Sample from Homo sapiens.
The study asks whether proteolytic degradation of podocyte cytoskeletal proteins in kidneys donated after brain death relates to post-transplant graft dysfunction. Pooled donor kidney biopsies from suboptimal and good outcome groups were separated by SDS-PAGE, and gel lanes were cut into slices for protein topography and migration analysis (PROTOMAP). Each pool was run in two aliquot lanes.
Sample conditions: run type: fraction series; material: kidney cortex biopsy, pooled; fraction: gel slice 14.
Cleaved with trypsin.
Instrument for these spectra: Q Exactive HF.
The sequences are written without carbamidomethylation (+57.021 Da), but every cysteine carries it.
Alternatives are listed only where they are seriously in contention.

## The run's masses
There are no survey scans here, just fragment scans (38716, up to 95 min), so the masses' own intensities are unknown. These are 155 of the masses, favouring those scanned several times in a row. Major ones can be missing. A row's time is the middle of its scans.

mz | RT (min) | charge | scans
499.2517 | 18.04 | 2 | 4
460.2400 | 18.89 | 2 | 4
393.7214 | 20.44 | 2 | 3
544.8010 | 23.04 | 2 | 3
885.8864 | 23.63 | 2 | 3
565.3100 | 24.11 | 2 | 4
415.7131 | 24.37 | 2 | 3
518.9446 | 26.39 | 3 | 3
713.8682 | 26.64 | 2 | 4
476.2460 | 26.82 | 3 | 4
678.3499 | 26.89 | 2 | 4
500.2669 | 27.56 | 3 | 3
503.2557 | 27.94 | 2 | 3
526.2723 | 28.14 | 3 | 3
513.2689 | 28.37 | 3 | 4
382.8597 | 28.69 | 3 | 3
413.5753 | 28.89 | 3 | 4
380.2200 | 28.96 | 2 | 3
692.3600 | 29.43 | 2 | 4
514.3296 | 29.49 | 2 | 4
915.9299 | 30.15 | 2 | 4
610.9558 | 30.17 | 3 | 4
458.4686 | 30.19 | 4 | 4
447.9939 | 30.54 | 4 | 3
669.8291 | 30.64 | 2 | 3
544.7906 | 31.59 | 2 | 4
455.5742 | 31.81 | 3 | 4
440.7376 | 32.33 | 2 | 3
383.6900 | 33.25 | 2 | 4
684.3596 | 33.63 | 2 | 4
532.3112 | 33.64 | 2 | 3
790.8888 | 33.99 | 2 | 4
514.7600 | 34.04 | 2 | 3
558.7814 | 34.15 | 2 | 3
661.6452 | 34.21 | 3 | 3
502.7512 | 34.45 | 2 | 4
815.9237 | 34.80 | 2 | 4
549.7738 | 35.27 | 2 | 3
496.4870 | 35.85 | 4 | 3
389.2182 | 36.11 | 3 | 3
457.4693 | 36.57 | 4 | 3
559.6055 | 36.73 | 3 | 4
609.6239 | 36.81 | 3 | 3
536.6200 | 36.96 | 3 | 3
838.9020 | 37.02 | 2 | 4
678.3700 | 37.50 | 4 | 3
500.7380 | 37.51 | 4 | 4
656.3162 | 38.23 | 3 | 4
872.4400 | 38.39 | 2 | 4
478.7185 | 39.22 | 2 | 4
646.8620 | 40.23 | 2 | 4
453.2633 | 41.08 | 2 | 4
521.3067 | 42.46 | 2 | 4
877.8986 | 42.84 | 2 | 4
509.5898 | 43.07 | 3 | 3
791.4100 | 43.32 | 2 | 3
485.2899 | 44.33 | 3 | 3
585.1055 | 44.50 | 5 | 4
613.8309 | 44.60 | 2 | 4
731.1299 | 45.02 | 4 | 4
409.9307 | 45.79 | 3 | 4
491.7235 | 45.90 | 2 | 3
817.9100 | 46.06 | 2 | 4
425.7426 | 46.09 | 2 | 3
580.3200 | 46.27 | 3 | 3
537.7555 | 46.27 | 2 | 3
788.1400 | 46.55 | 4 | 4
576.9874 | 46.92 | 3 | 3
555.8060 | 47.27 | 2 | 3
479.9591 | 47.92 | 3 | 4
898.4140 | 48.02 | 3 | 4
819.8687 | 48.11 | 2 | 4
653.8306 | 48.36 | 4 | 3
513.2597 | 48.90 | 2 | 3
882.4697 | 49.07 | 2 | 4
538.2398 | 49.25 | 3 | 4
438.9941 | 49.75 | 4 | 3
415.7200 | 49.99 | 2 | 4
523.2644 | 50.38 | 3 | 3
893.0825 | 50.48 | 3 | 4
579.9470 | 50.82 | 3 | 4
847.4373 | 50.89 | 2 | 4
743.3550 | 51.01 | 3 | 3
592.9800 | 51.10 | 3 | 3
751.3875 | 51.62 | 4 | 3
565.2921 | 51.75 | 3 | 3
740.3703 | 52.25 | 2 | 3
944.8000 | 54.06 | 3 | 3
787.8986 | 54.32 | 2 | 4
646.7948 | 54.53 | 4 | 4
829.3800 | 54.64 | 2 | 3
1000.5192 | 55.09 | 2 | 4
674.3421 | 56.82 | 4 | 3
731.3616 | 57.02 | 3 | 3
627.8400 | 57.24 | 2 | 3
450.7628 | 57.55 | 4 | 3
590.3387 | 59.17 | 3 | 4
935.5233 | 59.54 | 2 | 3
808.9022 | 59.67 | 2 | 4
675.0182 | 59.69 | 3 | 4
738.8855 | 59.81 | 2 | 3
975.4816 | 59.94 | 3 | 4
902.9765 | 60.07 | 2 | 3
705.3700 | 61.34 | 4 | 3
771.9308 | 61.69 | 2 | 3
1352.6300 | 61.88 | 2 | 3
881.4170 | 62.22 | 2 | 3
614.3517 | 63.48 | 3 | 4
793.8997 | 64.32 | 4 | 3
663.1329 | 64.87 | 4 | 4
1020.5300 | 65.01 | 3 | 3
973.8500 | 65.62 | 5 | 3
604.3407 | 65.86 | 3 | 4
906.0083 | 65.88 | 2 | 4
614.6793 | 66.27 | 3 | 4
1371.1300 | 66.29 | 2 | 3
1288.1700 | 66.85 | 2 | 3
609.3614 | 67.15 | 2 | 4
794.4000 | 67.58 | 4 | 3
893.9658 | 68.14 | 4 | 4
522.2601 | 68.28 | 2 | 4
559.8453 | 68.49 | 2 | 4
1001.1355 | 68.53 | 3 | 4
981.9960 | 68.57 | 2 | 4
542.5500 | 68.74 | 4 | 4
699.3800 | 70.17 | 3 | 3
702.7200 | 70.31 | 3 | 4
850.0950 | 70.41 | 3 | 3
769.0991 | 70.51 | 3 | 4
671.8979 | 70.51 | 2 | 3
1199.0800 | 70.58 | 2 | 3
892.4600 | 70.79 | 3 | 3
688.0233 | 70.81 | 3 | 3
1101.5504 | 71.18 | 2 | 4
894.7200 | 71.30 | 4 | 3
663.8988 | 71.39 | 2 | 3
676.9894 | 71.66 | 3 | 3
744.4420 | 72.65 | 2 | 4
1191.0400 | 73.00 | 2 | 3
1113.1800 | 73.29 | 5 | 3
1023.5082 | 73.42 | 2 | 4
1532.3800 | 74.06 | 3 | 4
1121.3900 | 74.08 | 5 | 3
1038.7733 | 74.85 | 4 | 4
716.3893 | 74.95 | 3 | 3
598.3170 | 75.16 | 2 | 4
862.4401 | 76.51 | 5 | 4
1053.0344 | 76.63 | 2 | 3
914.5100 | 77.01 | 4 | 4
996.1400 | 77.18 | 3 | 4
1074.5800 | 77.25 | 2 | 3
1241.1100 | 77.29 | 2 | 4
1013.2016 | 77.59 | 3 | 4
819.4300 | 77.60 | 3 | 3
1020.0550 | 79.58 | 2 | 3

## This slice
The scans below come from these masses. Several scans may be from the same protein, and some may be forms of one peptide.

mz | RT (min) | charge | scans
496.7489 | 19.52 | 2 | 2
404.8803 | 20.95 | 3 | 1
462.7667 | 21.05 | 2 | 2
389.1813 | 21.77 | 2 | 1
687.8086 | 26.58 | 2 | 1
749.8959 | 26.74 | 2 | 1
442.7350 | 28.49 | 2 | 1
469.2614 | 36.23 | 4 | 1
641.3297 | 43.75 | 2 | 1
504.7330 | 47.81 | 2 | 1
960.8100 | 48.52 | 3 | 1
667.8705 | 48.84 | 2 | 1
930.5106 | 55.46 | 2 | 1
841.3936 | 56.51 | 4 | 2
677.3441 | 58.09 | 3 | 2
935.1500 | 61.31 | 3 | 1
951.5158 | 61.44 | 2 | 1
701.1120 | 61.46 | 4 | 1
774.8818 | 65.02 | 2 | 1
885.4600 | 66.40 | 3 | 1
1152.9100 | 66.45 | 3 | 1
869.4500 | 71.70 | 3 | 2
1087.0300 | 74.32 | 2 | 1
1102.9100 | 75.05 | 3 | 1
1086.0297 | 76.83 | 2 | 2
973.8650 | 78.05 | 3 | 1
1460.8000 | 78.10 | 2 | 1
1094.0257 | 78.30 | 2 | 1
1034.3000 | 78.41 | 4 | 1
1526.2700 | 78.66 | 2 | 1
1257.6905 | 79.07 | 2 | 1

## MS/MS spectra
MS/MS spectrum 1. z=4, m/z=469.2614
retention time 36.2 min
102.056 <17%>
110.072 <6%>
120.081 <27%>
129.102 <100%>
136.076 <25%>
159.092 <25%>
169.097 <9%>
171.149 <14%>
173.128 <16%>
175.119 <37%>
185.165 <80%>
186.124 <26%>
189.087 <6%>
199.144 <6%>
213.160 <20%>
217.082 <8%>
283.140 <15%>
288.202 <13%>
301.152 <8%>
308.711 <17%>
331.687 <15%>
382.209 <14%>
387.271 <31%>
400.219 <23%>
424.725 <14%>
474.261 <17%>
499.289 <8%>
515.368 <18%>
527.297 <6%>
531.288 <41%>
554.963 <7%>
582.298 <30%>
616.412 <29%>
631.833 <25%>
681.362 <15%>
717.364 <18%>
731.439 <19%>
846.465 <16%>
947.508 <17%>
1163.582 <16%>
Hits:
  IVDGKVVSETN[Deamidated]DTKVLR, 99%
Protein: Keratin, type I cytoskeletal 18 (KRT18, P05783) (or a close relative)
Peaks accounted for: 102.056: E immonium, 171.149: int(VV-CO), 175.119: y1+, 185.165: a2+, 186.124: int(GK), 189.087: int(SE-CO), 199.144: int(VV), 213.160: b2+, 217.082: int(SE), 288.202: y2+, 301.152: int(DGK), 308.711: y5++, 387.271: y3+, 400.219: int(VDGK), 474.261: y8++, 515.368: y4+, 582.298: y10++, 616.412: y5+, 631.833: y11++, 681.362: y12++, 731.439: y6+, 846.465: y7+, 947.508: y8+, 1163.582: y10+

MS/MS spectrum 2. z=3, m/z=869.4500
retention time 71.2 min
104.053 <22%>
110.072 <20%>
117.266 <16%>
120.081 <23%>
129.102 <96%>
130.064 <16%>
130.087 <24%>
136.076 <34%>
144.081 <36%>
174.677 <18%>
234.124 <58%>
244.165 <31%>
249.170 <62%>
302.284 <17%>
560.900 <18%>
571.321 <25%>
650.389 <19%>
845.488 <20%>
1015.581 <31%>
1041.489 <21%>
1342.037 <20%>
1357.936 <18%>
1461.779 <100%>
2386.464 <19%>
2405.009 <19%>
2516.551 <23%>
Hits:
  ASLLAGKGFAVMALAYYNYEDLPK with an M+1 precursor, 60%
  another sequence or form, 40%
Protein: Acyl-coenzyme A thioesterase 2, mitochondrial (ACOT2, P49753) (or a close relative), if the peptide is right
Peaks accounted for: 104.053: M immonium, 120.081: F immonium, 129.102: y1-H2O+, 130.087: y1-NH3+, 136.076: Y immonium, 244.165: y2+, 845.488: b9+, 1015.581: b11+, 1041.489: y8+

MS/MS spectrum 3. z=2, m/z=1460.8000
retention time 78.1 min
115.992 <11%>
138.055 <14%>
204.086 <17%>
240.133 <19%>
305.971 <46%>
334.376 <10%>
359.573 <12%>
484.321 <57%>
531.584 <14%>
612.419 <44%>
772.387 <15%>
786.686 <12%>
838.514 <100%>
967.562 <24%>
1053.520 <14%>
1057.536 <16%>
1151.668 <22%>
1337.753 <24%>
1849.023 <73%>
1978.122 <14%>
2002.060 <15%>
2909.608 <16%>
Hits:
  APALGGSFAGLEPMGLLWALEPEKPLVR with an M+1 precursor, 90%
Protein: Acyl-coenzyme A thioesterase 2, mitochondrial (ACOT2, P49753) (or a close relative)
Peaks accounted for: 240.133: b3+, 484.321: y4+, 612.419: y5+, 772.387: b9+, 838.514: y7+, 967.562: y8+, 1053.520: b12-H2O+, 1151.668: y10+, 1337.753: y11+, 1849.023: y16+, 1978.122: y17+

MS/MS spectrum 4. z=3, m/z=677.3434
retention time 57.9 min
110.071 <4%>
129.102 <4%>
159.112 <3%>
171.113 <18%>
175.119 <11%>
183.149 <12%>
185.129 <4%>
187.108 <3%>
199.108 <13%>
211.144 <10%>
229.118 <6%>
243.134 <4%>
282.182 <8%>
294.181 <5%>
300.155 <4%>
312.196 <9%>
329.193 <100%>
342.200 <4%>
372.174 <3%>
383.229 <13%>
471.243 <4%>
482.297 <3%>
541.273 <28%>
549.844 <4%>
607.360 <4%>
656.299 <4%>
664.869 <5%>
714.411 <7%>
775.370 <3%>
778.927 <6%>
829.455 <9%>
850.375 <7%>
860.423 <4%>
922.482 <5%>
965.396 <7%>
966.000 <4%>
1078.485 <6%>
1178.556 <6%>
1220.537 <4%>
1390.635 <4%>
Hits:
  TPLAVELEVLDGHDPDPGR, 99%
Protein: Acyl-coenzyme A thioesterase 2, mitochondrial (ACOT2, P49753) (or a close relative)
Peaks accounted for: 110.071: H immonium, 171.113: a2+, 175.119: y1+, 183.149: int(PL-CO), 185.129: int(LA), 199.108: b2+, 211.144: int(PL), 229.118: int(VE), 243.134: int(EL), 282.182: int(PLA), 294.181: b3-H2O+, 300.155: int(AVE), 312.196: b3+, 329.193: y3+, 342.200: int(VEL), 372.174: int(ELE), 383.229: b4+, 471.243: int(VELE), 482.297: b5+, 541.273: y5+, 656.299: y6+, 850.375: y8+, 965.396: y9+, 1078.485: y10+

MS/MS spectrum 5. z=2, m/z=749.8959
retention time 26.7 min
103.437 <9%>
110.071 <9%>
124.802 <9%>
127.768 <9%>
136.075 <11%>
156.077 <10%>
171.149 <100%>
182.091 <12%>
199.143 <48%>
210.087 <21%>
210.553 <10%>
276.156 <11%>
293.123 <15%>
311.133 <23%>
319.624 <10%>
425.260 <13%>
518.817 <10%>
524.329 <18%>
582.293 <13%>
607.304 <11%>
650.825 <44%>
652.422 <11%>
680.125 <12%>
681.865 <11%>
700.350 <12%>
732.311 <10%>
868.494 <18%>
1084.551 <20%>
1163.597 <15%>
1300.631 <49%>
Hits:
  VVSETN[Deamidated]DTKVLRH, 98%
Protein: Keratin, type I cytoskeletal 18 (KRT18, P05783) (or a close relative)
Peaks accounted for: 110.071: H immonium, 156.077: y1+, 171.149: a2+, 199.143: b2+, 425.260: y3+, 524.329: y4+, 607.304: y10++, 650.825: y11++, 652.422: y5+, 700.350: y12++, 868.494: y7+, 1300.631: y11+

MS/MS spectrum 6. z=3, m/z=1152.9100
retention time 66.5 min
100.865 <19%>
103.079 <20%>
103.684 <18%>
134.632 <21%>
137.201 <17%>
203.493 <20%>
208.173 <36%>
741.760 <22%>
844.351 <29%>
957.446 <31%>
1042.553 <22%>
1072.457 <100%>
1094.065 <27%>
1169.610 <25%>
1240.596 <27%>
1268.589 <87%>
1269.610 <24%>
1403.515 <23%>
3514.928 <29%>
Hits:
  DRAEWADIDPVPQNDGPNPVVQIIYSDKFR with an M+2 precursor, 60%
  another sequence or form, 40%
Protein: Protein farnesyltransferase/geranylgeranyltransferase type-1 subunit alpha (FNTA, P49354), if the peptide is right
Peaks accounted for: 844.351: b7+, 957.446: b8+, 1072.457: b9+, 1094.065: y19++, 1169.610: y9+, 1240.596: a11+, 1268.589: b11+

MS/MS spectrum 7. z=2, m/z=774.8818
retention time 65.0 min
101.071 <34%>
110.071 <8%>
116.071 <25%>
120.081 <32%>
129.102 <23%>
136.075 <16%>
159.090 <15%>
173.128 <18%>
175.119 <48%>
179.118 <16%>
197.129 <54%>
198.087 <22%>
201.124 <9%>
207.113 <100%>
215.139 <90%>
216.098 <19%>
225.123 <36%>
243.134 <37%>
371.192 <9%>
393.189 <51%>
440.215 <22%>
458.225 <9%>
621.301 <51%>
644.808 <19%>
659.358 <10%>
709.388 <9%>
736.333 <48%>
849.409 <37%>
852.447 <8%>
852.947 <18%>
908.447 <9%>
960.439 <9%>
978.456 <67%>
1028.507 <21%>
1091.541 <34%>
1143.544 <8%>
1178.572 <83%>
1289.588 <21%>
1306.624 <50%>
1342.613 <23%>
Hits:
  [Acetyl]-TVQSLEIDLDSMR, 75%
  another sequence or form, 25%
Protein: Keratin, type I cytoskeletal 18 (KRT18, P05783) (or a close relative), if the peptide is right
Peaks accounted for: 101.071: Q immonium, 116.071: a1+, 173.128: int(SL-CO), 175.119: y1+, 198.087: int(QS-H2O), 201.124: int(SL), 215.139: a2+, 216.098: int(QS), 225.123: b2-H2O+, 243.134: b2+, 371.192: b3+, 393.189: y3+, 440.215: b4-H2O+, 458.225: b4+, 621.301: y5+, 644.808: y11-H2O++, 736.333: y6+, 849.409: y7+, 960.439: y8-H2O+, 978.456: y8+, 1091.541: y9+, 1178.572: y10+, 1306.624: y11+

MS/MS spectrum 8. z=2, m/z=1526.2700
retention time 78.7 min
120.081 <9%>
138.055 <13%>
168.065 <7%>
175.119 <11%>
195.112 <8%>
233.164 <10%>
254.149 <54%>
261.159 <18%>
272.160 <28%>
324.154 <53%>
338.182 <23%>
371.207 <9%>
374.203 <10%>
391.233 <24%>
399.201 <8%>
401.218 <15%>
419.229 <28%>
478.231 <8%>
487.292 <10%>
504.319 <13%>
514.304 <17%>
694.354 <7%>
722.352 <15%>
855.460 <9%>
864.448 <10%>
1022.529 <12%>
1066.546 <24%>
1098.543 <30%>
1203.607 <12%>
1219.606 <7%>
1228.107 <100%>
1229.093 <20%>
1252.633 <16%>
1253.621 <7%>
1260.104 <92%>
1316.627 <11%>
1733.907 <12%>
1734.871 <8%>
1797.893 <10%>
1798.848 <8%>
Hits:
  GTLFLPPEPGPFPGIVDM[Oxidation]FGTGGGLLEYR with an M+1 precursor, 90%
Protein: Acyl-coenzyme A thioesterase 2, mitochondrial (ACOT2, P49753) (or a close relative)
Peaks accounted for: 120.081: F immonium, 175.119: y1+, 195.112: int(PP), 233.164: int(LF-CO), 254.149: b3-H2O+, 261.159: int(LF), 272.160: b3+, 324.154: int(PPE), 338.182: y2+, 391.233: a4+, 399.201: int(PGPF), 401.218: b4-H2O+, 419.229: b4+, 478.231: int(PPEPG), 514.304: b5-H2O+, 855.460: b8+, 864.448: y8+, 1022.529: y10+, 1066.546: y21-CH4SO++, 1098.543: y21++, 1252.633: y12-CH4SO+, 1260.104: y24++, 1316.627: y12+, 1797.893: y17+

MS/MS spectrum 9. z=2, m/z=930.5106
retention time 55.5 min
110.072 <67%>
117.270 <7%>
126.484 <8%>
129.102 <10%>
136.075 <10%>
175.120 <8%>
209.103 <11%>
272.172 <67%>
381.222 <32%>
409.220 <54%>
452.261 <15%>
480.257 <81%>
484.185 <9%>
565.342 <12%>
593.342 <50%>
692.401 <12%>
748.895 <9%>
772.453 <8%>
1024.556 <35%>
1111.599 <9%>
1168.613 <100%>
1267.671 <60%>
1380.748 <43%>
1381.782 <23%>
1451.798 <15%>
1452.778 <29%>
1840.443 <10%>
Hits:
  ASLHALVGSPIIWGGEPR, 90%
Protein: Acyl-coenzyme A thioesterase 2, mitochondrial (ACOT2, P49753) (or a close relative)
Peaks accounted for: 110.072: H immonium, 175.120: y1+, 209.103: int(HA), 272.172: y2+, 381.222: a4+, 409.220: b4+, 452.261: a5+, 480.257: b5+, 565.342: a6+, 593.342: b6+, 692.401: b7+, 1024.556: y9+, 1111.599: y10+, 1168.613: y11+, 1267.671: y12+, 1380.748: y13+, 1451.798: y14+

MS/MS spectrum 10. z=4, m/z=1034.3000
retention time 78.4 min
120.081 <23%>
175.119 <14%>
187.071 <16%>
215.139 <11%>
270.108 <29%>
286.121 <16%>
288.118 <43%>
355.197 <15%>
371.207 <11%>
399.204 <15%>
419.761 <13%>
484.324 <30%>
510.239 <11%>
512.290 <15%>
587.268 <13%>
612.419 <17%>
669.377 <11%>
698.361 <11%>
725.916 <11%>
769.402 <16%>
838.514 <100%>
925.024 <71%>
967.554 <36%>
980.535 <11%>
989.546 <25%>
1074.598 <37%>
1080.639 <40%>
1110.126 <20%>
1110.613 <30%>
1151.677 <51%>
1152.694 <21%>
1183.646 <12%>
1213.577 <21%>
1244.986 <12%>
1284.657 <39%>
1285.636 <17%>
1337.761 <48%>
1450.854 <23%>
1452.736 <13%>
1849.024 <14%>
Hits:
  ADTLGELDLERAPALGGSFAGLEPMGLLWALEPEKPLVR with an M+2 precursor, 99%
Protein: Acyl-coenzyme A thioesterase 2, mitochondrial (ACOT2, P49753) (or a close relative)
Peaks accounted for: 120.081: F immonium, 175.119: y1+, 187.071: b2+, 215.139: int(TL), 270.108: b3-H2O+, 286.121: int(PMG), 288.118: b3+, 355.197: int(PEK), 371.207: int(LWA), 399.204: int(PMGL), 419.761: y7++, 484.324: y4+, 512.290: int(PMGLL), 587.268: b6+, 612.419: y5+, 669.377: y11++, 725.916: y12++, 838.514: y7+, 925.024: y16++, 967.554: y8+, 980.535: y17-H2O++, 989.546: y17++, 1074.598: y19++, 1080.639: y9+, 1110.126: y20++, 1151.677: y10+, 1183.646: y21++, 1284.657: b12+, 1337.761: y11+, 1450.854: y12+, 1452.736: b14+, 1849.024: y16+

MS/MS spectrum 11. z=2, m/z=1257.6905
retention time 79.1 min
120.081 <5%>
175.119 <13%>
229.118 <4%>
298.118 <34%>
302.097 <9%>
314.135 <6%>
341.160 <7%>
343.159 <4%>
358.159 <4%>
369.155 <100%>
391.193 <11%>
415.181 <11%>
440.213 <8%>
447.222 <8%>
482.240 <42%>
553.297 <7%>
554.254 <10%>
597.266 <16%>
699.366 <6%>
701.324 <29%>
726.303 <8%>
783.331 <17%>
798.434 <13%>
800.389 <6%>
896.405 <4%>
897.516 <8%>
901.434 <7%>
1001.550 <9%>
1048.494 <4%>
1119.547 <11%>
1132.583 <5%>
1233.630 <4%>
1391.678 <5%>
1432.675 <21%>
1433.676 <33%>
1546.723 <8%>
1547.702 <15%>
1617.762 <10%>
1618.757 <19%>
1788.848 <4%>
Hits:
  [Acetyl]-LNTSIQVVLLSATMPTDVLEVTK, 35%
  another sequence or form, 65%
Protein: Eukaryotic initiation factor 4A-II (EIF4A2, Q14240), if the peptide is right
Peaks accounted for: 440.213: b4-H2O+, 553.297: b5-H2O+, 699.366: b6+, 798.434: b7+, 897.516: b8+, 1001.550: y9+, 1132.583: y10+, 1233.630: y11+

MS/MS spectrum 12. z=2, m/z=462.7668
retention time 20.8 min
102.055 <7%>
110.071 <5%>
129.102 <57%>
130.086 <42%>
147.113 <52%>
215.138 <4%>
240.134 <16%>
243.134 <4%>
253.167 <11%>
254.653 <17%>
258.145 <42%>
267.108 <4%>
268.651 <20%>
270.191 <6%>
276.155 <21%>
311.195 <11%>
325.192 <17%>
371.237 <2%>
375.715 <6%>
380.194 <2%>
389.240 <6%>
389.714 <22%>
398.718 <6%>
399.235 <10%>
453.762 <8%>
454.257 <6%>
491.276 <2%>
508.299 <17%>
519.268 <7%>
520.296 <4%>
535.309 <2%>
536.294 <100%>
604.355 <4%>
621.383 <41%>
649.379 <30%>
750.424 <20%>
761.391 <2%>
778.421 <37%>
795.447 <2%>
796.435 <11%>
Hits:
  IREHLEK, 99%
Protein: Keratin, type I cytoskeletal 18 (KRT18, P05783) (or a close relative)
Peaks accounted for: 102.055: E immonium, 110.071: H immonium, 129.102: y1-H2O+, 130.086: y1-NH3+, 147.113: y1+, 215.138: int(LE-CO), 243.134: int(LE), 253.167: b2-NH3+, 258.145: y2-H2O+, 267.108: int(EH), 268.651: b4++, 270.191: b2+, 276.155: y2+, 325.192: b5++, 371.237: a3+, 380.194: int(EHL), 389.240: y3+, 389.714: b6++, 399.235: b3+, 453.762: parent-H2O++, 454.257: parent-NH3++, 508.299: a4+, 519.268: b4-NH3+, 536.294: b4+, 621.383: a5+, 649.379: b5+, 750.424: a6+, 761.391: b6-NH3+, 778.421: b6+

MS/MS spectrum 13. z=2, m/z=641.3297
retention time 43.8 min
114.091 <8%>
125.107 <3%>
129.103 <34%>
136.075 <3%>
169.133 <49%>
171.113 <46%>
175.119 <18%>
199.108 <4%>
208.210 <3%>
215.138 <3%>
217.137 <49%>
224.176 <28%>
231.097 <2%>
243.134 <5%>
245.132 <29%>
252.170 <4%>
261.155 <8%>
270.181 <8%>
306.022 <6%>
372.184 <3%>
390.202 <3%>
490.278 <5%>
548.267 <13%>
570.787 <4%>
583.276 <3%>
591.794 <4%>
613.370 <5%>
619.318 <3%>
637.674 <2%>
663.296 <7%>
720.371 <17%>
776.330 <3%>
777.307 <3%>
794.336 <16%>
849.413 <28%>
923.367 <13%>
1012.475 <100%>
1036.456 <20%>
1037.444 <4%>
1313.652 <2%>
Hits:
  [Acetyl]-VKYETELAMR, 90%
Protein: Keratin, type I cytoskeletal 18 (KRT18, P05783) (or a close relative)
Peaks accounted for: 114.091: a1+, 136.075: Y immonium, 175.119: y1+, 252.170: b2-H2O+, 270.181: b2+, 490.278: y4+, 570.787: y9++, 619.318: y5+, 720.371: y6+, 849.413: y7+, 1012.475: y8+

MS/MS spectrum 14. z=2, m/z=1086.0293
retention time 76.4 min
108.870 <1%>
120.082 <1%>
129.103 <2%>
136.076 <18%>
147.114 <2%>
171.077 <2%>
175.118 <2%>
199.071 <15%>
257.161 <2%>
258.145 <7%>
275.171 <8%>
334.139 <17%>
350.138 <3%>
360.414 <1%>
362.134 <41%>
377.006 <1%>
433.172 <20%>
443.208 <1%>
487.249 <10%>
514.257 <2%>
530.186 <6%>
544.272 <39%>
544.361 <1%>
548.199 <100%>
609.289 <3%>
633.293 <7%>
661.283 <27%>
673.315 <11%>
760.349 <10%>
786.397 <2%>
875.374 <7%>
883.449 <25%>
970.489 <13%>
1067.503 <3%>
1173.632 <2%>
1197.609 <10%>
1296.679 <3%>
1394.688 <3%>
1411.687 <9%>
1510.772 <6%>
Hits:
  [Delta:H(2)C(2)]-DGYADIVDVLNSPLEGPDQK, 90%
Protein: Acyl-coenzyme A thioesterase 2, mitochondrial (ACOT2, P49753) (or a close relative)
Peaks accounted for: 129.103: y1-H2O+, 136.076: Y immonium, 147.114: y1+, 171.077: a2+, 199.071: b2+, 257.161: y2-H2O+, 258.145: y2-NH3+, 275.171: y2+, 334.139: a3+, 362.134: b3+, 433.172: b4+, 487.249: y4+, 530.186: b5-H2O+, 544.272: y5+, 548.199: b5+, 609.289: int(PLEGPD), 661.283: b6+, 673.315: y6+, 760.349: b7+, 786.397: y7+, 875.374: b8+, 883.449: y8+, 970.489: y9+, 1067.503: y10-NH3+, 1197.609: y11+, 1296.679: y12+, 1394.688: y13-NH3+, 1510.772: y14+

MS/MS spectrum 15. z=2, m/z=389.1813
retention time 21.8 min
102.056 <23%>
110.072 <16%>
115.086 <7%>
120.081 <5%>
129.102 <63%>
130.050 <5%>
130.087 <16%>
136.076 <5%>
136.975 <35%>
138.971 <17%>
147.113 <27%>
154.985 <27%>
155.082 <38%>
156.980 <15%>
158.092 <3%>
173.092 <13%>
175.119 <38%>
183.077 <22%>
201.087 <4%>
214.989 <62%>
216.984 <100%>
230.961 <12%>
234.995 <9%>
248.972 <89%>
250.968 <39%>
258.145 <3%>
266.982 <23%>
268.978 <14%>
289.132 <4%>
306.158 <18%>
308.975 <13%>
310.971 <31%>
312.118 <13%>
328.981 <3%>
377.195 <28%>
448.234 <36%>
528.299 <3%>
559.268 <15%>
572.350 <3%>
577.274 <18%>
Hits:
  EAEAAMR, 99%
Protein: 25-hydroxyvitamin D-1 alpha hydroxylase, mitochondrial (CYP27B1, O15528)
Peaks accounted for: 102.056: a1+, 158.092: y1-NH3+, 173.092: a2+, 175.119: y1+, 183.077: b2-H2O+, 201.087: b2+, 289.132: y2-NH3+, 306.158: y2+, 312.118: b3-H2O+, 377.195: y3+, 448.234: y4+, 559.268: y5-H2O+, 577.274: y5+

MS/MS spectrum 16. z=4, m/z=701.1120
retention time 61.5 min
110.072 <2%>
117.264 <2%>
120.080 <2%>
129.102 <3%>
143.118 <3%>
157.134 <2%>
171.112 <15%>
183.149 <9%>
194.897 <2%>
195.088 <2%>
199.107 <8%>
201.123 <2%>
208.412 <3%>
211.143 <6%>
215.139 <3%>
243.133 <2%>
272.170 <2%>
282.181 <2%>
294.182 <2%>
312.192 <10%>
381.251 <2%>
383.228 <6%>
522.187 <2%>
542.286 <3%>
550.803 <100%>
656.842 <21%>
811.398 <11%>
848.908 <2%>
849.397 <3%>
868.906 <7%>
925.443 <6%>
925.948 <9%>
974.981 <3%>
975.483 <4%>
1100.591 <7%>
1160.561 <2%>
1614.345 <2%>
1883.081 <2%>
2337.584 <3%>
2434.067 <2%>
Compared with scan 4, this peptide measures about 771.41 Da heavier. Recurring here: that scan's b2+, b3+ and b4+. Moved by the same mass: scan 4's y3+ to 1100.591 (y9+ here).
Hits:
  TPLAVELEVLDGHDPDPGRLLCQTR, 90%
Protein: Acyl-coenzyme A thioesterase 2, mitochondrial (ACOT2, P49753)
Peaks accounted for: 110.072: H immonium, 171.112: a2+, 183.149: int(PL-CO), 195.088: int(GH), 199.107: b2+, 211.143: int(PL), 215.139: int(EL-CO), 243.133: int(EL), 282.181: int(PLA), 294.182: b3-H2O+, 312.192: b3+, 381.251: int(PLAV), 383.228: b4+, 542.286: y9-NH3++, 550.803: y9++, 656.842: y11++, 811.398: y14++, 868.906: y15++, 925.443: y16++, 925.948: y16++ isotope, 974.981: y17++, 975.483: y17++ isotope, 1100.591: y9+, 1160.561: y20++

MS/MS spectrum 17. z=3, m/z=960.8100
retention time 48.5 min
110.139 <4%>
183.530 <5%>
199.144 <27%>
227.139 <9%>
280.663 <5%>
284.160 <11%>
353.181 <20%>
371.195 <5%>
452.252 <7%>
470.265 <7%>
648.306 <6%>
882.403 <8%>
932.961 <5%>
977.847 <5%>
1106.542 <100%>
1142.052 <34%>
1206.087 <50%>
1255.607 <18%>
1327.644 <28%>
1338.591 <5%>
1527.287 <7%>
Hits:
  [Delta:H(2)C(2)]-SLGSVQAPSYGARPVSSAASVYAGAGGSGSR, 40%
  another sequence or form, 60%
Protein: Keratin, type I cytoskeletal 18 (KRT18, P05783) (or a close relative), if the peptide is right
Peaks accounted for: 199.144: a2+, 227.139: b2+, 284.160: b3+, 353.181: b4-H2O+, 371.195: b4+, 452.252: b5-H2O+, 470.265: b5+, 648.306: y8+, 882.403: y10+, 932.961: y21++, 1106.542: y24++, 1142.052: y25++, 1206.087: y26++, 1255.607: y27++, 1327.644: y29++

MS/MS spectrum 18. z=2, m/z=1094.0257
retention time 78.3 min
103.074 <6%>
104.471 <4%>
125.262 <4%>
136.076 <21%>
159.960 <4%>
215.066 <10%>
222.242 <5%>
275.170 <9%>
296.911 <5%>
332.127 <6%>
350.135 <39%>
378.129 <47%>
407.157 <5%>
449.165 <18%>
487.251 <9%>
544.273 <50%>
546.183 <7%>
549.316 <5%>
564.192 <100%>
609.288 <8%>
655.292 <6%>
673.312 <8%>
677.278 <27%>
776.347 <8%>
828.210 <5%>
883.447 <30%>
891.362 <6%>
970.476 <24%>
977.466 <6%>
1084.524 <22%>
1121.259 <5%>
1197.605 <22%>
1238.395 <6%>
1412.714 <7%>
Relative to scan 14, this peptide measures about 15.99 Da heavier. Shared peaks include that scan's y2+, y4+, y5+, y6+, y8+, y9+ and y11+. Moved by the same mass: that scan's b2+ to 215.066, b3+ to 378.129, b4+ to 449.165, b5+ to 564.192, b6+ to 677.278.
Hits:
  [Acetyl]-DGYADIVDVLNSPLEGPDQK, 90%
Protein: Acyl-coenzyme A thioesterase 2, mitochondrial (ACOT2, P49753) (or a close relative)
Peaks accounted for: 136.076: Y immonium, 215.066: b2+, 275.170: y2+, 350.135: a3+, 378.129: b3+, 407.157: int(GYAD), 449.165: b4+, 487.251: y4+, 544.273: y5+, 546.183: b5-H2O+, 564.192: b5+, 609.288: int(PLEGPD), 673.312: y6+, 677.278: b6+, 776.347: b7+, 883.447: y8+, 891.362: b8+, 970.476: y9+, 1084.524: y10+, 1197.605: y11+

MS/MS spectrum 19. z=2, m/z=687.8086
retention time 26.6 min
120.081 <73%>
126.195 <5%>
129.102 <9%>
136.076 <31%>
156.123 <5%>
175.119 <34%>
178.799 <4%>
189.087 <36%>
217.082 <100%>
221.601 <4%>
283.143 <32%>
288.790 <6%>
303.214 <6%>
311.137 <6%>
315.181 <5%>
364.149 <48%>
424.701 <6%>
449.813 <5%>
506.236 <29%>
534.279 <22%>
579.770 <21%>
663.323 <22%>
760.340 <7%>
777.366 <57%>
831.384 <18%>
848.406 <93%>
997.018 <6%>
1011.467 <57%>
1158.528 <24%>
Hits:
  SEFYANEACKR, 99%
Protein: Acyl-coenzyme A thioesterase 2, mitochondrial (ACOT2, P49753) (or a close relative)
Peaks accounted for: 120.081: F immonium, 136.076: Y immonium, 175.119: y1+, 189.087: a2+, 217.082: b2+, 283.143: int(FY-CO), 303.214: y2+, 311.137: int(FY), 364.149: b3+, 424.701: y7++, 506.236: y8++, 534.279: y4+, 579.770: y9++, 663.323: y5+, 760.340: y6-NH3+, 777.366: y6+, 831.384: y7-NH3+, 848.406: y7+, 1011.467: y8+, 1158.528: y9+

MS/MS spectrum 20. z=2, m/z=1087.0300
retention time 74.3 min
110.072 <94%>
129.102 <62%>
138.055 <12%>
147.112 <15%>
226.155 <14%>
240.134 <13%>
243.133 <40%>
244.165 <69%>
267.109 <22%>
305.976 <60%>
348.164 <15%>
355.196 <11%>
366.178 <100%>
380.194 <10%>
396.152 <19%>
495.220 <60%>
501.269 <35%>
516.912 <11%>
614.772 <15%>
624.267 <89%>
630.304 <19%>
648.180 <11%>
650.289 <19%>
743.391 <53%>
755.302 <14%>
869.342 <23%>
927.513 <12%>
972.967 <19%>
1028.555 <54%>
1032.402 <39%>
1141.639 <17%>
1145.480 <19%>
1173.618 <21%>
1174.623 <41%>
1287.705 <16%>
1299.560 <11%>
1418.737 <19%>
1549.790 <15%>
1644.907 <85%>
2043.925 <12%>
Hits:
  DLHEEMNYITAIIEEQPK, 99%
Protein: Protein farnesyltransferase/geranylgeranyltransferase type-1 subunit alpha (FNTA, P49354)
Peaks accounted for: 110.072: H immonium, 129.102: y1-H2O+, 147.112: y1+, 226.155: y2-H2O+, 243.133: int(IE), 244.165: y2+, 267.109: int(HE), 348.164: b3-H2O+, 355.196: y3-NH3+, 366.178: b3+, 380.194: int(LHE), 396.152: int(HEE), 495.220: b4+, 501.269: y4+, 614.772: b10-H2O++, 624.267: b5+, 630.304: y5+, 650.289: b11-H2O++, 743.391: y6+, 755.302: b6+, 869.342: b7+, 927.513: y8+, 972.967: y16++, 1028.555: y9+, 1032.402: b8+, 1141.639: y10+, 1145.480: b9+, 1299.560: b11-H2O+, 1418.737: y12+, 1549.790: y13+

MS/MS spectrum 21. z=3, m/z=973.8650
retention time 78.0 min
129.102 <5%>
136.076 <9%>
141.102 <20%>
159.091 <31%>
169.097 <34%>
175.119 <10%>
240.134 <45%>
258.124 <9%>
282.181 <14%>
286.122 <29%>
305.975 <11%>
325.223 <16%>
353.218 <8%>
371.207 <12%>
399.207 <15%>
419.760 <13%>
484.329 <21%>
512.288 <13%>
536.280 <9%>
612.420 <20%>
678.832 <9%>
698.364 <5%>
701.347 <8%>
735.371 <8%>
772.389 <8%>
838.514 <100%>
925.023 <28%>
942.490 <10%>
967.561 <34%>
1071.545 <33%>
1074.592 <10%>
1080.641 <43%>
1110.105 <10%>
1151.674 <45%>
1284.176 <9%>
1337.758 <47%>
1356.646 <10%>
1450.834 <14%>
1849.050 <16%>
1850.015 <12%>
Hits:
  APALGGSFAGLEPMGLLWALEPEKPLVR, 99%
Protein: Acyl-coenzyme A thioesterase 2, mitochondrial (ACOT2, P49753) (or a close relative)
Peaks accounted for: 141.102: a2+, 159.091: W immonium, 169.097: b2+, 175.119: y1+, 240.134: b3+, 258.124: int(WA), 282.181: int(PAL), 286.122: int(PMG), 325.223: a4+, 353.218: b4+, 371.207: int(LWA), 399.207: int(PMGL), 419.760: y7++, 484.329: y4+, 512.288: int(PMGLL), 536.280: b7-H2O+, 612.420: y5+, 698.364: int(PMGLLW), 772.389: b9+, 838.514: y7+, 925.023: y16++, 942.490: b11+, 967.561: y8+, 1071.545: b12+, 1074.592: y19++, 1080.641: y9+, 1110.105: y20++, 1151.674: y10+, 1284.176: y24++, 1337.758: y11+, 1356.646: b15+, 1450.834: y12+, 1849.050: y16+

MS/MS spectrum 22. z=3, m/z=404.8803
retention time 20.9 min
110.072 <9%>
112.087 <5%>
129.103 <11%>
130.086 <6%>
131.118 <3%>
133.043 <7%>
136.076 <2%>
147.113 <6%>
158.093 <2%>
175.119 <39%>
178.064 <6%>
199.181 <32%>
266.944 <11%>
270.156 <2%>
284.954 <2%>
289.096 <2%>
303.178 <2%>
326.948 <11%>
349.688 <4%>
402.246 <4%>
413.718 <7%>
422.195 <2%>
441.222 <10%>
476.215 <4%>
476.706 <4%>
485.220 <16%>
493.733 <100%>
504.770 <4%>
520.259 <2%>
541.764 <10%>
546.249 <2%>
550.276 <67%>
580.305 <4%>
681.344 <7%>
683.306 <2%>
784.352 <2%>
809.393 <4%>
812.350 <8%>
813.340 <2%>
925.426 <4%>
Hits:
  LLCQTRHER, 99%
Protein: Acyl-coenzyme A thioesterase 2, mitochondrial (ACOT2, P49753)
Peaks accounted for: 110.072: H immonium, 112.087: R-NH3 immonium, 133.043: C(cam) immonium, 158.093: y1-NH3+, 175.119: y1+, 199.181: a2+, 289.096: int(CQ), 349.688: y5++, 413.718: y6++, 441.222: y3+, 485.220: y7-NH3++, 493.733: y7++, 541.764: y8-NH3++, 546.249: int(CQTR), 550.276: y8++, 681.344: y5-NH3+

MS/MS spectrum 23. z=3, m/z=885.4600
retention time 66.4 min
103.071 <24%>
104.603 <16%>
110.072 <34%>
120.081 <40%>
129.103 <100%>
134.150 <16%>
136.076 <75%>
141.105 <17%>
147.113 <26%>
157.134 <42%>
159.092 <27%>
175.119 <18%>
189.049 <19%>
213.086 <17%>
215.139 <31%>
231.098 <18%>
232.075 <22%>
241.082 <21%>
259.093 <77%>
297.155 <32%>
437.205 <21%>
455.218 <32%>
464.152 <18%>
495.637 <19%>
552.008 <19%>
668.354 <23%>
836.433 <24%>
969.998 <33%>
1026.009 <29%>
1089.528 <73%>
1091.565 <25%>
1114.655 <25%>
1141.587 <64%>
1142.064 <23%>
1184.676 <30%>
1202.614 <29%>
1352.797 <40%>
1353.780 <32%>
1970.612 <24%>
Hits:
  EELTLEGIKQFYINVEREEWK with an M+1 precursor, 85%
  another sequence or form, 15%
Protein: Eukaryotic initiation factor 4A-II (EIF4A2, Q14240)
Peaks accounted for: 120.081: F immonium, 129.103: y1-H2O+, 136.076: Y immonium, 147.113: y1+, 159.092: W immonium, 215.139: int(LT), 231.098: a2+, 241.082: b2-H2O+, 259.093: b2+, 455.218: b4-H2O+, 969.998: y15++, 1026.009: y16-NH3++, 1089.528: y8+, 1141.587: b10+, 1202.614: y9+

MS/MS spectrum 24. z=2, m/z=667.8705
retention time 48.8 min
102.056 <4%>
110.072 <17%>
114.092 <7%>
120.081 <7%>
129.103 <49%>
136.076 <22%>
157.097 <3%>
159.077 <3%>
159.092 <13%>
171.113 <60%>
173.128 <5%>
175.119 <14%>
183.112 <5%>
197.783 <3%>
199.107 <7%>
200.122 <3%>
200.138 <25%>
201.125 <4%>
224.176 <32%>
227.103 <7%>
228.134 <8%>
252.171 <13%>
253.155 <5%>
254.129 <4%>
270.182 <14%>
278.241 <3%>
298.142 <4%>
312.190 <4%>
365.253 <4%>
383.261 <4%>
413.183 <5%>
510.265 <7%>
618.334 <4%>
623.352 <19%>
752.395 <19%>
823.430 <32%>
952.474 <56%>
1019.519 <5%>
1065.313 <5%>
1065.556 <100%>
Hits:
  [Acetyl]-VKLEAEIATYR, 65%
  VK[Acetyl]LEAEIATYR, 25%
The fragments leave the site open.
Protein: Keratin, type I cytoskeletal 18 (KRT18, P05783) (or a close relative)
Peaks accounted for, taking the likeliest candidate: 102.056: E immonium, 114.092: a1+, 136.076: Y immonium, 175.119: y1+, 252.171: b2-H2O+, 253.155: b2-NH3+, 270.182: b2+, 365.253: b3-H2O+, 383.261: b3+, 510.265: y4+, 623.352: y5+, 752.395: y6+, 823.430: y7+, 952.474: y8+, 1065.556: y9+

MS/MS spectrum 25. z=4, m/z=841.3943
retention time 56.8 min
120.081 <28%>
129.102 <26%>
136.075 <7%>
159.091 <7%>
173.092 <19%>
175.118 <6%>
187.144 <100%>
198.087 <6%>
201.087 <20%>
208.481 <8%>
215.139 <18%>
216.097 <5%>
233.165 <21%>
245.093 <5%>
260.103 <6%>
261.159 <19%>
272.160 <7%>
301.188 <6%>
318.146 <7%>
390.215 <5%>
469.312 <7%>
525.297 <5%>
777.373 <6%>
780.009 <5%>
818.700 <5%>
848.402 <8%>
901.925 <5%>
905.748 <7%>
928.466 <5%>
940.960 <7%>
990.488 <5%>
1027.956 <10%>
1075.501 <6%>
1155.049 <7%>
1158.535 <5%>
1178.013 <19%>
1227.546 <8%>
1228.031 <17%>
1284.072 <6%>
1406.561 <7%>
Relative to scan 19, the neutral mass is about 1987.95 Da heavier. Recurring here: that scan's y1+, y6+, y7+ and y9+.
Hits:
  AESTFLFLVGQDDHNWKSEFYANEACKR, 90%
Protein: Acyl-coenzyme A thioesterase 2, mitochondrial (ACOT2, P49753) (or a close relative)
Peaks accounted for: 120.081: F immonium, 136.075: Y immonium, 159.091: W immonium, 173.092: a2+, 175.118: y1+, 201.087: b2+, 777.373: y6+, 818.700: y20+++, 848.402: y7+, 1027.956: y16++, 1158.535: y9+, 1178.013: y19++, 1227.546: y20++

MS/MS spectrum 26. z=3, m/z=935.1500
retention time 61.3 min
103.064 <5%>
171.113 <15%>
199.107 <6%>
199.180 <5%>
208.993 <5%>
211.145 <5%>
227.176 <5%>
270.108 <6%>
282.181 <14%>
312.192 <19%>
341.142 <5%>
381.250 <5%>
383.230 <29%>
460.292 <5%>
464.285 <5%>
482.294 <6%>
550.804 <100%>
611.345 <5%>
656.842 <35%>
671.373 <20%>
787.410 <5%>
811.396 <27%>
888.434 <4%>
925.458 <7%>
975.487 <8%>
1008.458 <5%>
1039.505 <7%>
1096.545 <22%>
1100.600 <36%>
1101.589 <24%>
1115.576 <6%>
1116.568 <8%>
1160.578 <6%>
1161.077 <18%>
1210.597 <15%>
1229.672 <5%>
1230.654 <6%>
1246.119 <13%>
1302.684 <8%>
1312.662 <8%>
Hits:
  TPLAVELEVLDGHDPDPGRLLCQTR with an M+2 precursor, 90%
Protein: Acyl-coenzyme A thioesterase 2, mitochondrial (ACOT2, P49753)
Peaks accounted for: 171.113: a2+, 199.107: b2+, 199.180: int(LL-CO), 211.145: int(PL), 227.176: int(LL), 270.108: int(DPG), 282.181: int(PLA), 312.192: b3+, 381.250: int(PLAV), 383.230: b4+, 464.285: b5-H2O+, 482.294: b5+, 550.804: y9++, 611.345: b6+, 656.842: y11++, 811.396: y14++, 925.458: y16++, 1039.505: y18++, 1100.600: y9+, 1160.578: y20++, 1161.077: y20++ isotope, 1312.662: y11+

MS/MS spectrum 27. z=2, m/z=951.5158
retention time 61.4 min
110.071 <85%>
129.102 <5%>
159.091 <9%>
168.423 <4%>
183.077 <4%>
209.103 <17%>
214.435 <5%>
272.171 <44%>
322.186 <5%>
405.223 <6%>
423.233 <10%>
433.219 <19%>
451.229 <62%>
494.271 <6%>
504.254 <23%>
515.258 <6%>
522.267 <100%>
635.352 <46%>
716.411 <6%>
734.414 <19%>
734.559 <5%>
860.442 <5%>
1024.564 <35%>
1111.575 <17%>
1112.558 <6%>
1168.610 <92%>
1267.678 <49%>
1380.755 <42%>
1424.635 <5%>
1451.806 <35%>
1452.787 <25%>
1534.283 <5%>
Hits:
  [Acetyl]-ASLHALVGSPIIWGGEPR, 40%
  another sequence or form, 60%
Protein: Acyl-coenzyme A thioesterase 2, mitochondrial (ACOT2, P49753) (or a close relative), if the peptide is right
Peaks accounted for: 110.071: H immonium, 159.091: W immonium, 183.077: b2-H2O+, 209.103: int(HA), 272.171: y2+, 322.186: int(LHA), 423.233: a4+, 433.219: b4-H2O+, 451.229: b4+, 494.271: a5+, 504.254: b5-H2O+, 515.258: y5+, 522.267: b5+, 635.352: b6+, 716.411: b7-H2O+, 734.414: b7+, 1024.564: y9+, 1111.575: y10+, 1168.610: y11+, 1267.678: y12+, 1380.755: y13+, 1451.806: y14+

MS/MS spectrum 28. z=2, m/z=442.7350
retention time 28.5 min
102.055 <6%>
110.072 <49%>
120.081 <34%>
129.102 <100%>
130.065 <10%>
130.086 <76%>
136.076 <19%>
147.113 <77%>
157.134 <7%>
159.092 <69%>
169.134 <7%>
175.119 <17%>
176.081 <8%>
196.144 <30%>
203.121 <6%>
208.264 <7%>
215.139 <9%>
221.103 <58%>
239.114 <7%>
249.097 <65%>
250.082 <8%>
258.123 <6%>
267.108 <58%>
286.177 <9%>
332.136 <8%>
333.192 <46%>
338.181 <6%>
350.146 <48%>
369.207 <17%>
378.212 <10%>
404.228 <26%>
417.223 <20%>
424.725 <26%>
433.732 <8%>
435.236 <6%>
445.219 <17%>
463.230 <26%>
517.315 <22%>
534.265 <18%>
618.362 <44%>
Hits:
  EHTLAWK, 99%
Protein: Trifunctional purine biosynthetic protein adenosine-3 (GART, P22102)
Peaks accounted for: 102.055: a1+, 110.072: H immonium, 129.102: y1-H2O+, 130.086: y1-NH3+, 147.113: y1+, 159.092: W immonium, 215.139: int(TL), 239.114: a2+, 249.097: b2-H2O+, 258.123: int(AW), 267.108: b2+, 286.177: int(TLA), 333.192: y2+, 350.146: b3-H2O+, 369.207: y6-H2O++, 378.212: y6++, 404.228: y3+, 433.732: parent-H2O++, 463.230: b4-H2O+, 517.315: y4+, 534.265: b5-H2O+, 618.362: y5+

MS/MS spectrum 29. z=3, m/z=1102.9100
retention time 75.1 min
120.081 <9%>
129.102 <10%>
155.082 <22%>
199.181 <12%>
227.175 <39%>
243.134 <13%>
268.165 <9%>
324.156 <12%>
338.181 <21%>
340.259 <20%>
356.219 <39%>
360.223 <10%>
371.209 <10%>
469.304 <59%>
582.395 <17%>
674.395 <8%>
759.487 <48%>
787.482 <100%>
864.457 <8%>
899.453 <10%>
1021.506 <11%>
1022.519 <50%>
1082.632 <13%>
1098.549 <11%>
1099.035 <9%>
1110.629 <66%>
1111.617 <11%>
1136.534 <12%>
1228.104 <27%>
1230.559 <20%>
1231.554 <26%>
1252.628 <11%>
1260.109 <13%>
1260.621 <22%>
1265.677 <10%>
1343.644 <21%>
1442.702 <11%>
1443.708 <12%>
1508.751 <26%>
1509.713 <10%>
Hits:
  VRGTLFLPPEPGPFPGIVDM[Oxidation]FGTGGGLLEYR with an M+1 precursor, 80%
  VRGTLFLPPEPGPFP[Oxidation]GIVDMFGTGGGLLEYR with an M+1 precursor, 5%
The fragments leave the site open.
Protein: Acyl-coenzyme A thioesterase 2, mitochondrial (ACOT2, P49753) (or a close relative)
Peaks accounted for, taking the likeliest candidate: 120.081: b2-NH3++, 268.165: int(PGI), 324.156: int(PPE), 338.181: y2+, 356.219: int(LLE), 674.395: b6+, 759.487: a7+, 787.482: b7+, 864.457: y8+, 899.453: y17++, 1021.506: y19++, 1022.519: y10+, 1082.632: a10+, 1098.549: y21++, 1110.629: b10+, 1252.628: y12-CH4SO+, 1260.109: y24++, 1260.621: y24++ isotope

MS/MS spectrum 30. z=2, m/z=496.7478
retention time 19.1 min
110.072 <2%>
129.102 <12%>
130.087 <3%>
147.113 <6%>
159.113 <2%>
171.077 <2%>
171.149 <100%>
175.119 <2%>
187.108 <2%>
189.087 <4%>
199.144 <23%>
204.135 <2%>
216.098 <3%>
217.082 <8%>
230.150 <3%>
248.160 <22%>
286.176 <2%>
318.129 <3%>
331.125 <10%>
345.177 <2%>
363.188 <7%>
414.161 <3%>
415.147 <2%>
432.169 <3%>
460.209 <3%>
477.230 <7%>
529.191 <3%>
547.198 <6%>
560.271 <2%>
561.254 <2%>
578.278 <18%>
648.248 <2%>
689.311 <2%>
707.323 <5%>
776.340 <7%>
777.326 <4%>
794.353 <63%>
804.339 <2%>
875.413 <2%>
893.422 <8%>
Hits:
  VVSETNDTK, 99%
Protein: Keratin, type I cytoskeletal 18 (KRT18, P05783) (or a close relative)
Peaks accounted for: 129.102: y1-H2O+, 130.087: y1-NH3+, 147.113: y1+, 159.113: int(VS-CO), 171.149: a2+, 187.108: int(VS), 189.087: int(SE-CO), 199.144: b2+, 216.098: int(TN), 217.082: int(SE), 230.150: y2-H2O+, 248.160: y2+, 286.176: b3+, 318.129: int(SET), 331.125: int(TND), 345.177: y3-H2O+, 363.188: y3+, 432.169: int(SETN), 460.209: y4-NH3+, 477.230: y4+, 560.271: y5-H2O+, 561.254: y5-NH3+, 578.278: y5+, 689.311: y6-H2O+, 707.323: y6+, 776.340: y7-H2O+, 777.326: y7-NH3+, 794.353: y7+, 875.413: y8-H2O+, 893.422: y8+

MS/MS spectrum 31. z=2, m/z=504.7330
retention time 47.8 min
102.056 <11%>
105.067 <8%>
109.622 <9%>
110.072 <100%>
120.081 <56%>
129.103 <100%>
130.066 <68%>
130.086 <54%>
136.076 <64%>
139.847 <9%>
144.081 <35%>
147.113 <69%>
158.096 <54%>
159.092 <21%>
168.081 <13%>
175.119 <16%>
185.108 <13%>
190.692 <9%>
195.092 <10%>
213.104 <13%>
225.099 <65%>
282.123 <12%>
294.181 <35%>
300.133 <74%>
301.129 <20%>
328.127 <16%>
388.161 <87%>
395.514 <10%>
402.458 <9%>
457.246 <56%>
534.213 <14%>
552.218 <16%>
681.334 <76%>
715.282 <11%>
Hits:
  [Delta:H(2)C(2)]-DWSHYFK, 85%
  another sequence or form, 15%
Protein: Keratin, type I cytoskeletal 18 (KRT18, P05783) (or a close relative)
Peaks accounted for: 110.072: H immonium, 120.081: F immonium, 129.103: y1-H2O+, 130.086: y1-NH3+, 136.076: Y immonium, 147.113: y1+, 159.092: W immonium, 225.099: int(SH), 294.181: y2+, 300.133: a2+, 301.129: int(HY), 328.127: b2+, 388.161: int(SHY), 457.246: y3+, 534.213: b4-H2O+, 552.218: b4+, 681.334: y5+, 715.282: b5+

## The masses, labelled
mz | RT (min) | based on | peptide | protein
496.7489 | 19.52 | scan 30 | VVSETNDTK | KRT18 (or a close relative)
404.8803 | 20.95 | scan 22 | LLCQTRHER | ACOT2
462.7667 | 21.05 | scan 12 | IREHLEK | KRT18 (or a close relative)
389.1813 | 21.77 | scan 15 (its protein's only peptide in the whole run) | EAEAAMR | CYP27B1 (rests on one peptide)
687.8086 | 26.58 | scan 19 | SEFYANEACKR | ACOT2 (or a close relative)
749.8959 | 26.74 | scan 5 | VVSETN[Deamidated]DTKVLRH | KRT18 (or a close relative)
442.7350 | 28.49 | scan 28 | EHTLAWK | GART
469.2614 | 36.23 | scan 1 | IVDGKVVSETN[Deamidated]DTKVLR | KRT18 (or a close relative)
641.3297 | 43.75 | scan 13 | [Acetyl]-VKYETELAMR | KRT18 (or a close relative)
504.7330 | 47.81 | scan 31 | [Delta:H(2)C(2)]-DWSHYFK | KRT18 (or a close relative)
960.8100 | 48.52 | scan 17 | [Delta:H(2)C(2)]-SLGSVQAPSYGARPVSSAASVYAGAGGSGSR (only a guess) | KRT18 (or a close relative), if the peptide is right
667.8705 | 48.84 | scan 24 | [Acetyl]-VKLEAEIATYR (site uncertain) | KRT18 (or a close relative)
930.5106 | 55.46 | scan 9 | ASLHALVGSPIIWGGEPR | ACOT2 (or a close relative)
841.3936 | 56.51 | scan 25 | AESTFLFLVGQDDHNWKSEFYANEACKR | ACOT2 (or a close relative)
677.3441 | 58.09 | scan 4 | TPLAVELEVLDGHDPDPGR | ACOT2 (or a close relative)
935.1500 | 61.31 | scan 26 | TPLAVELEVLDGHDPDPGRLLCQTR with an M+2 precursor | ACOT2
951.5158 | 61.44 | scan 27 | [Acetyl]-ASLHALVGSPIIWGGEPR (only a guess) | ACOT2 (or a close relative), if the peptide is right
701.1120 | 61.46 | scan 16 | TPLAVELEVLDGHDPDPGRLLCQTR | ACOT2
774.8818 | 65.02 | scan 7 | [Acetyl]-TVQSLEIDLDSMR (uncertain) | KRT18 (or a close relative), if the peptide is right
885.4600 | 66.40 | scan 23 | EELTLEGIKQFYINVEREEWK with an M+1 precursor | EIF4A2
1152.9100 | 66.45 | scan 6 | DRAEWADIDPVPQNDGPNPVVQIIYSDKFR with an M+2 precursor (uncertain) | FNTA, if the peptide is right
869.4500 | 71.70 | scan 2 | ASLLAGKGFAVMALAYYNYEDLPK with an M+1 precursor (uncertain) | ACOT2 (or a close relative), if the peptide is right
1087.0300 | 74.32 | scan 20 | DLHEEMNYITAIIEEQPK | FNTA
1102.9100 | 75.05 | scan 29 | VRGTLFLPPEPGPFPGIVDM[Oxidation]FGTGGGLLEYR with an M+1 precursor (site uncertain) | ACOT2 (or a close relative)
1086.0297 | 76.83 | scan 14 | [Delta:H(2)C(2)]-DGYADIVDVLNSPLEGPDQK | ACOT2 (or a close relative)
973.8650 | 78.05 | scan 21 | APALGGSFAGLEPMGLLWALEPEKPLVR | ACOT2 (or a close relative)
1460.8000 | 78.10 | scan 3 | APALGGSFAGLEPMGLLWALEPEKPLVR with an M+1 precursor | ACOT2 (or a close relative)
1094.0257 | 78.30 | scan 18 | [Acetyl]-DGYADIVDVLNSPLEGPDQK | ACOT2 (or a close relative)
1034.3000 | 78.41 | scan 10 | ADTLGELDLERAPALGGSFAGLEPMGLLWALEPEKPLVR with an M+2 precursor | ACOT2 (or a close relative)
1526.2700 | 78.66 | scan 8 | GTLFLPPEPGPFPGIVDM[Oxidation]FGTGGGLLEYR with an M+1 precursor | ACOT2 (or a close relative)
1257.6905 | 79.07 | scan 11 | [Acetyl]-LNTSIQVVLLSATMPTDVLEVTK (only a guess) | EIF4A2, if the peptide is right

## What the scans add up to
- Scans 1, 5, 12, 13, 24, 30 and 31: 7 peptides of Keratin, type I cytoskeletal 18 (KRT18, P05783). These scans cover residues 112-118, 125-131, 166-175, 371-381 and 413-430 of its 430 residues. 1 of the peptides could also come from a close relative. Scans 7 and 17 may belong here too.
- Scans 3, 4, 8, 9, 10, 14, 16, 18, 19, 21, 22, 25, 26 and 29: 11 peptides of Acyl-coenzyme A thioesterase 2, mitochondrial (ACOT2, P49753). These scans cover residues 116-154, 162-189, 206-236, 349-368, 376-403 and 434-451 of its 483 residues. 9 of the peptides could also come from a close relative. Scans 2 and 27 may belong here too.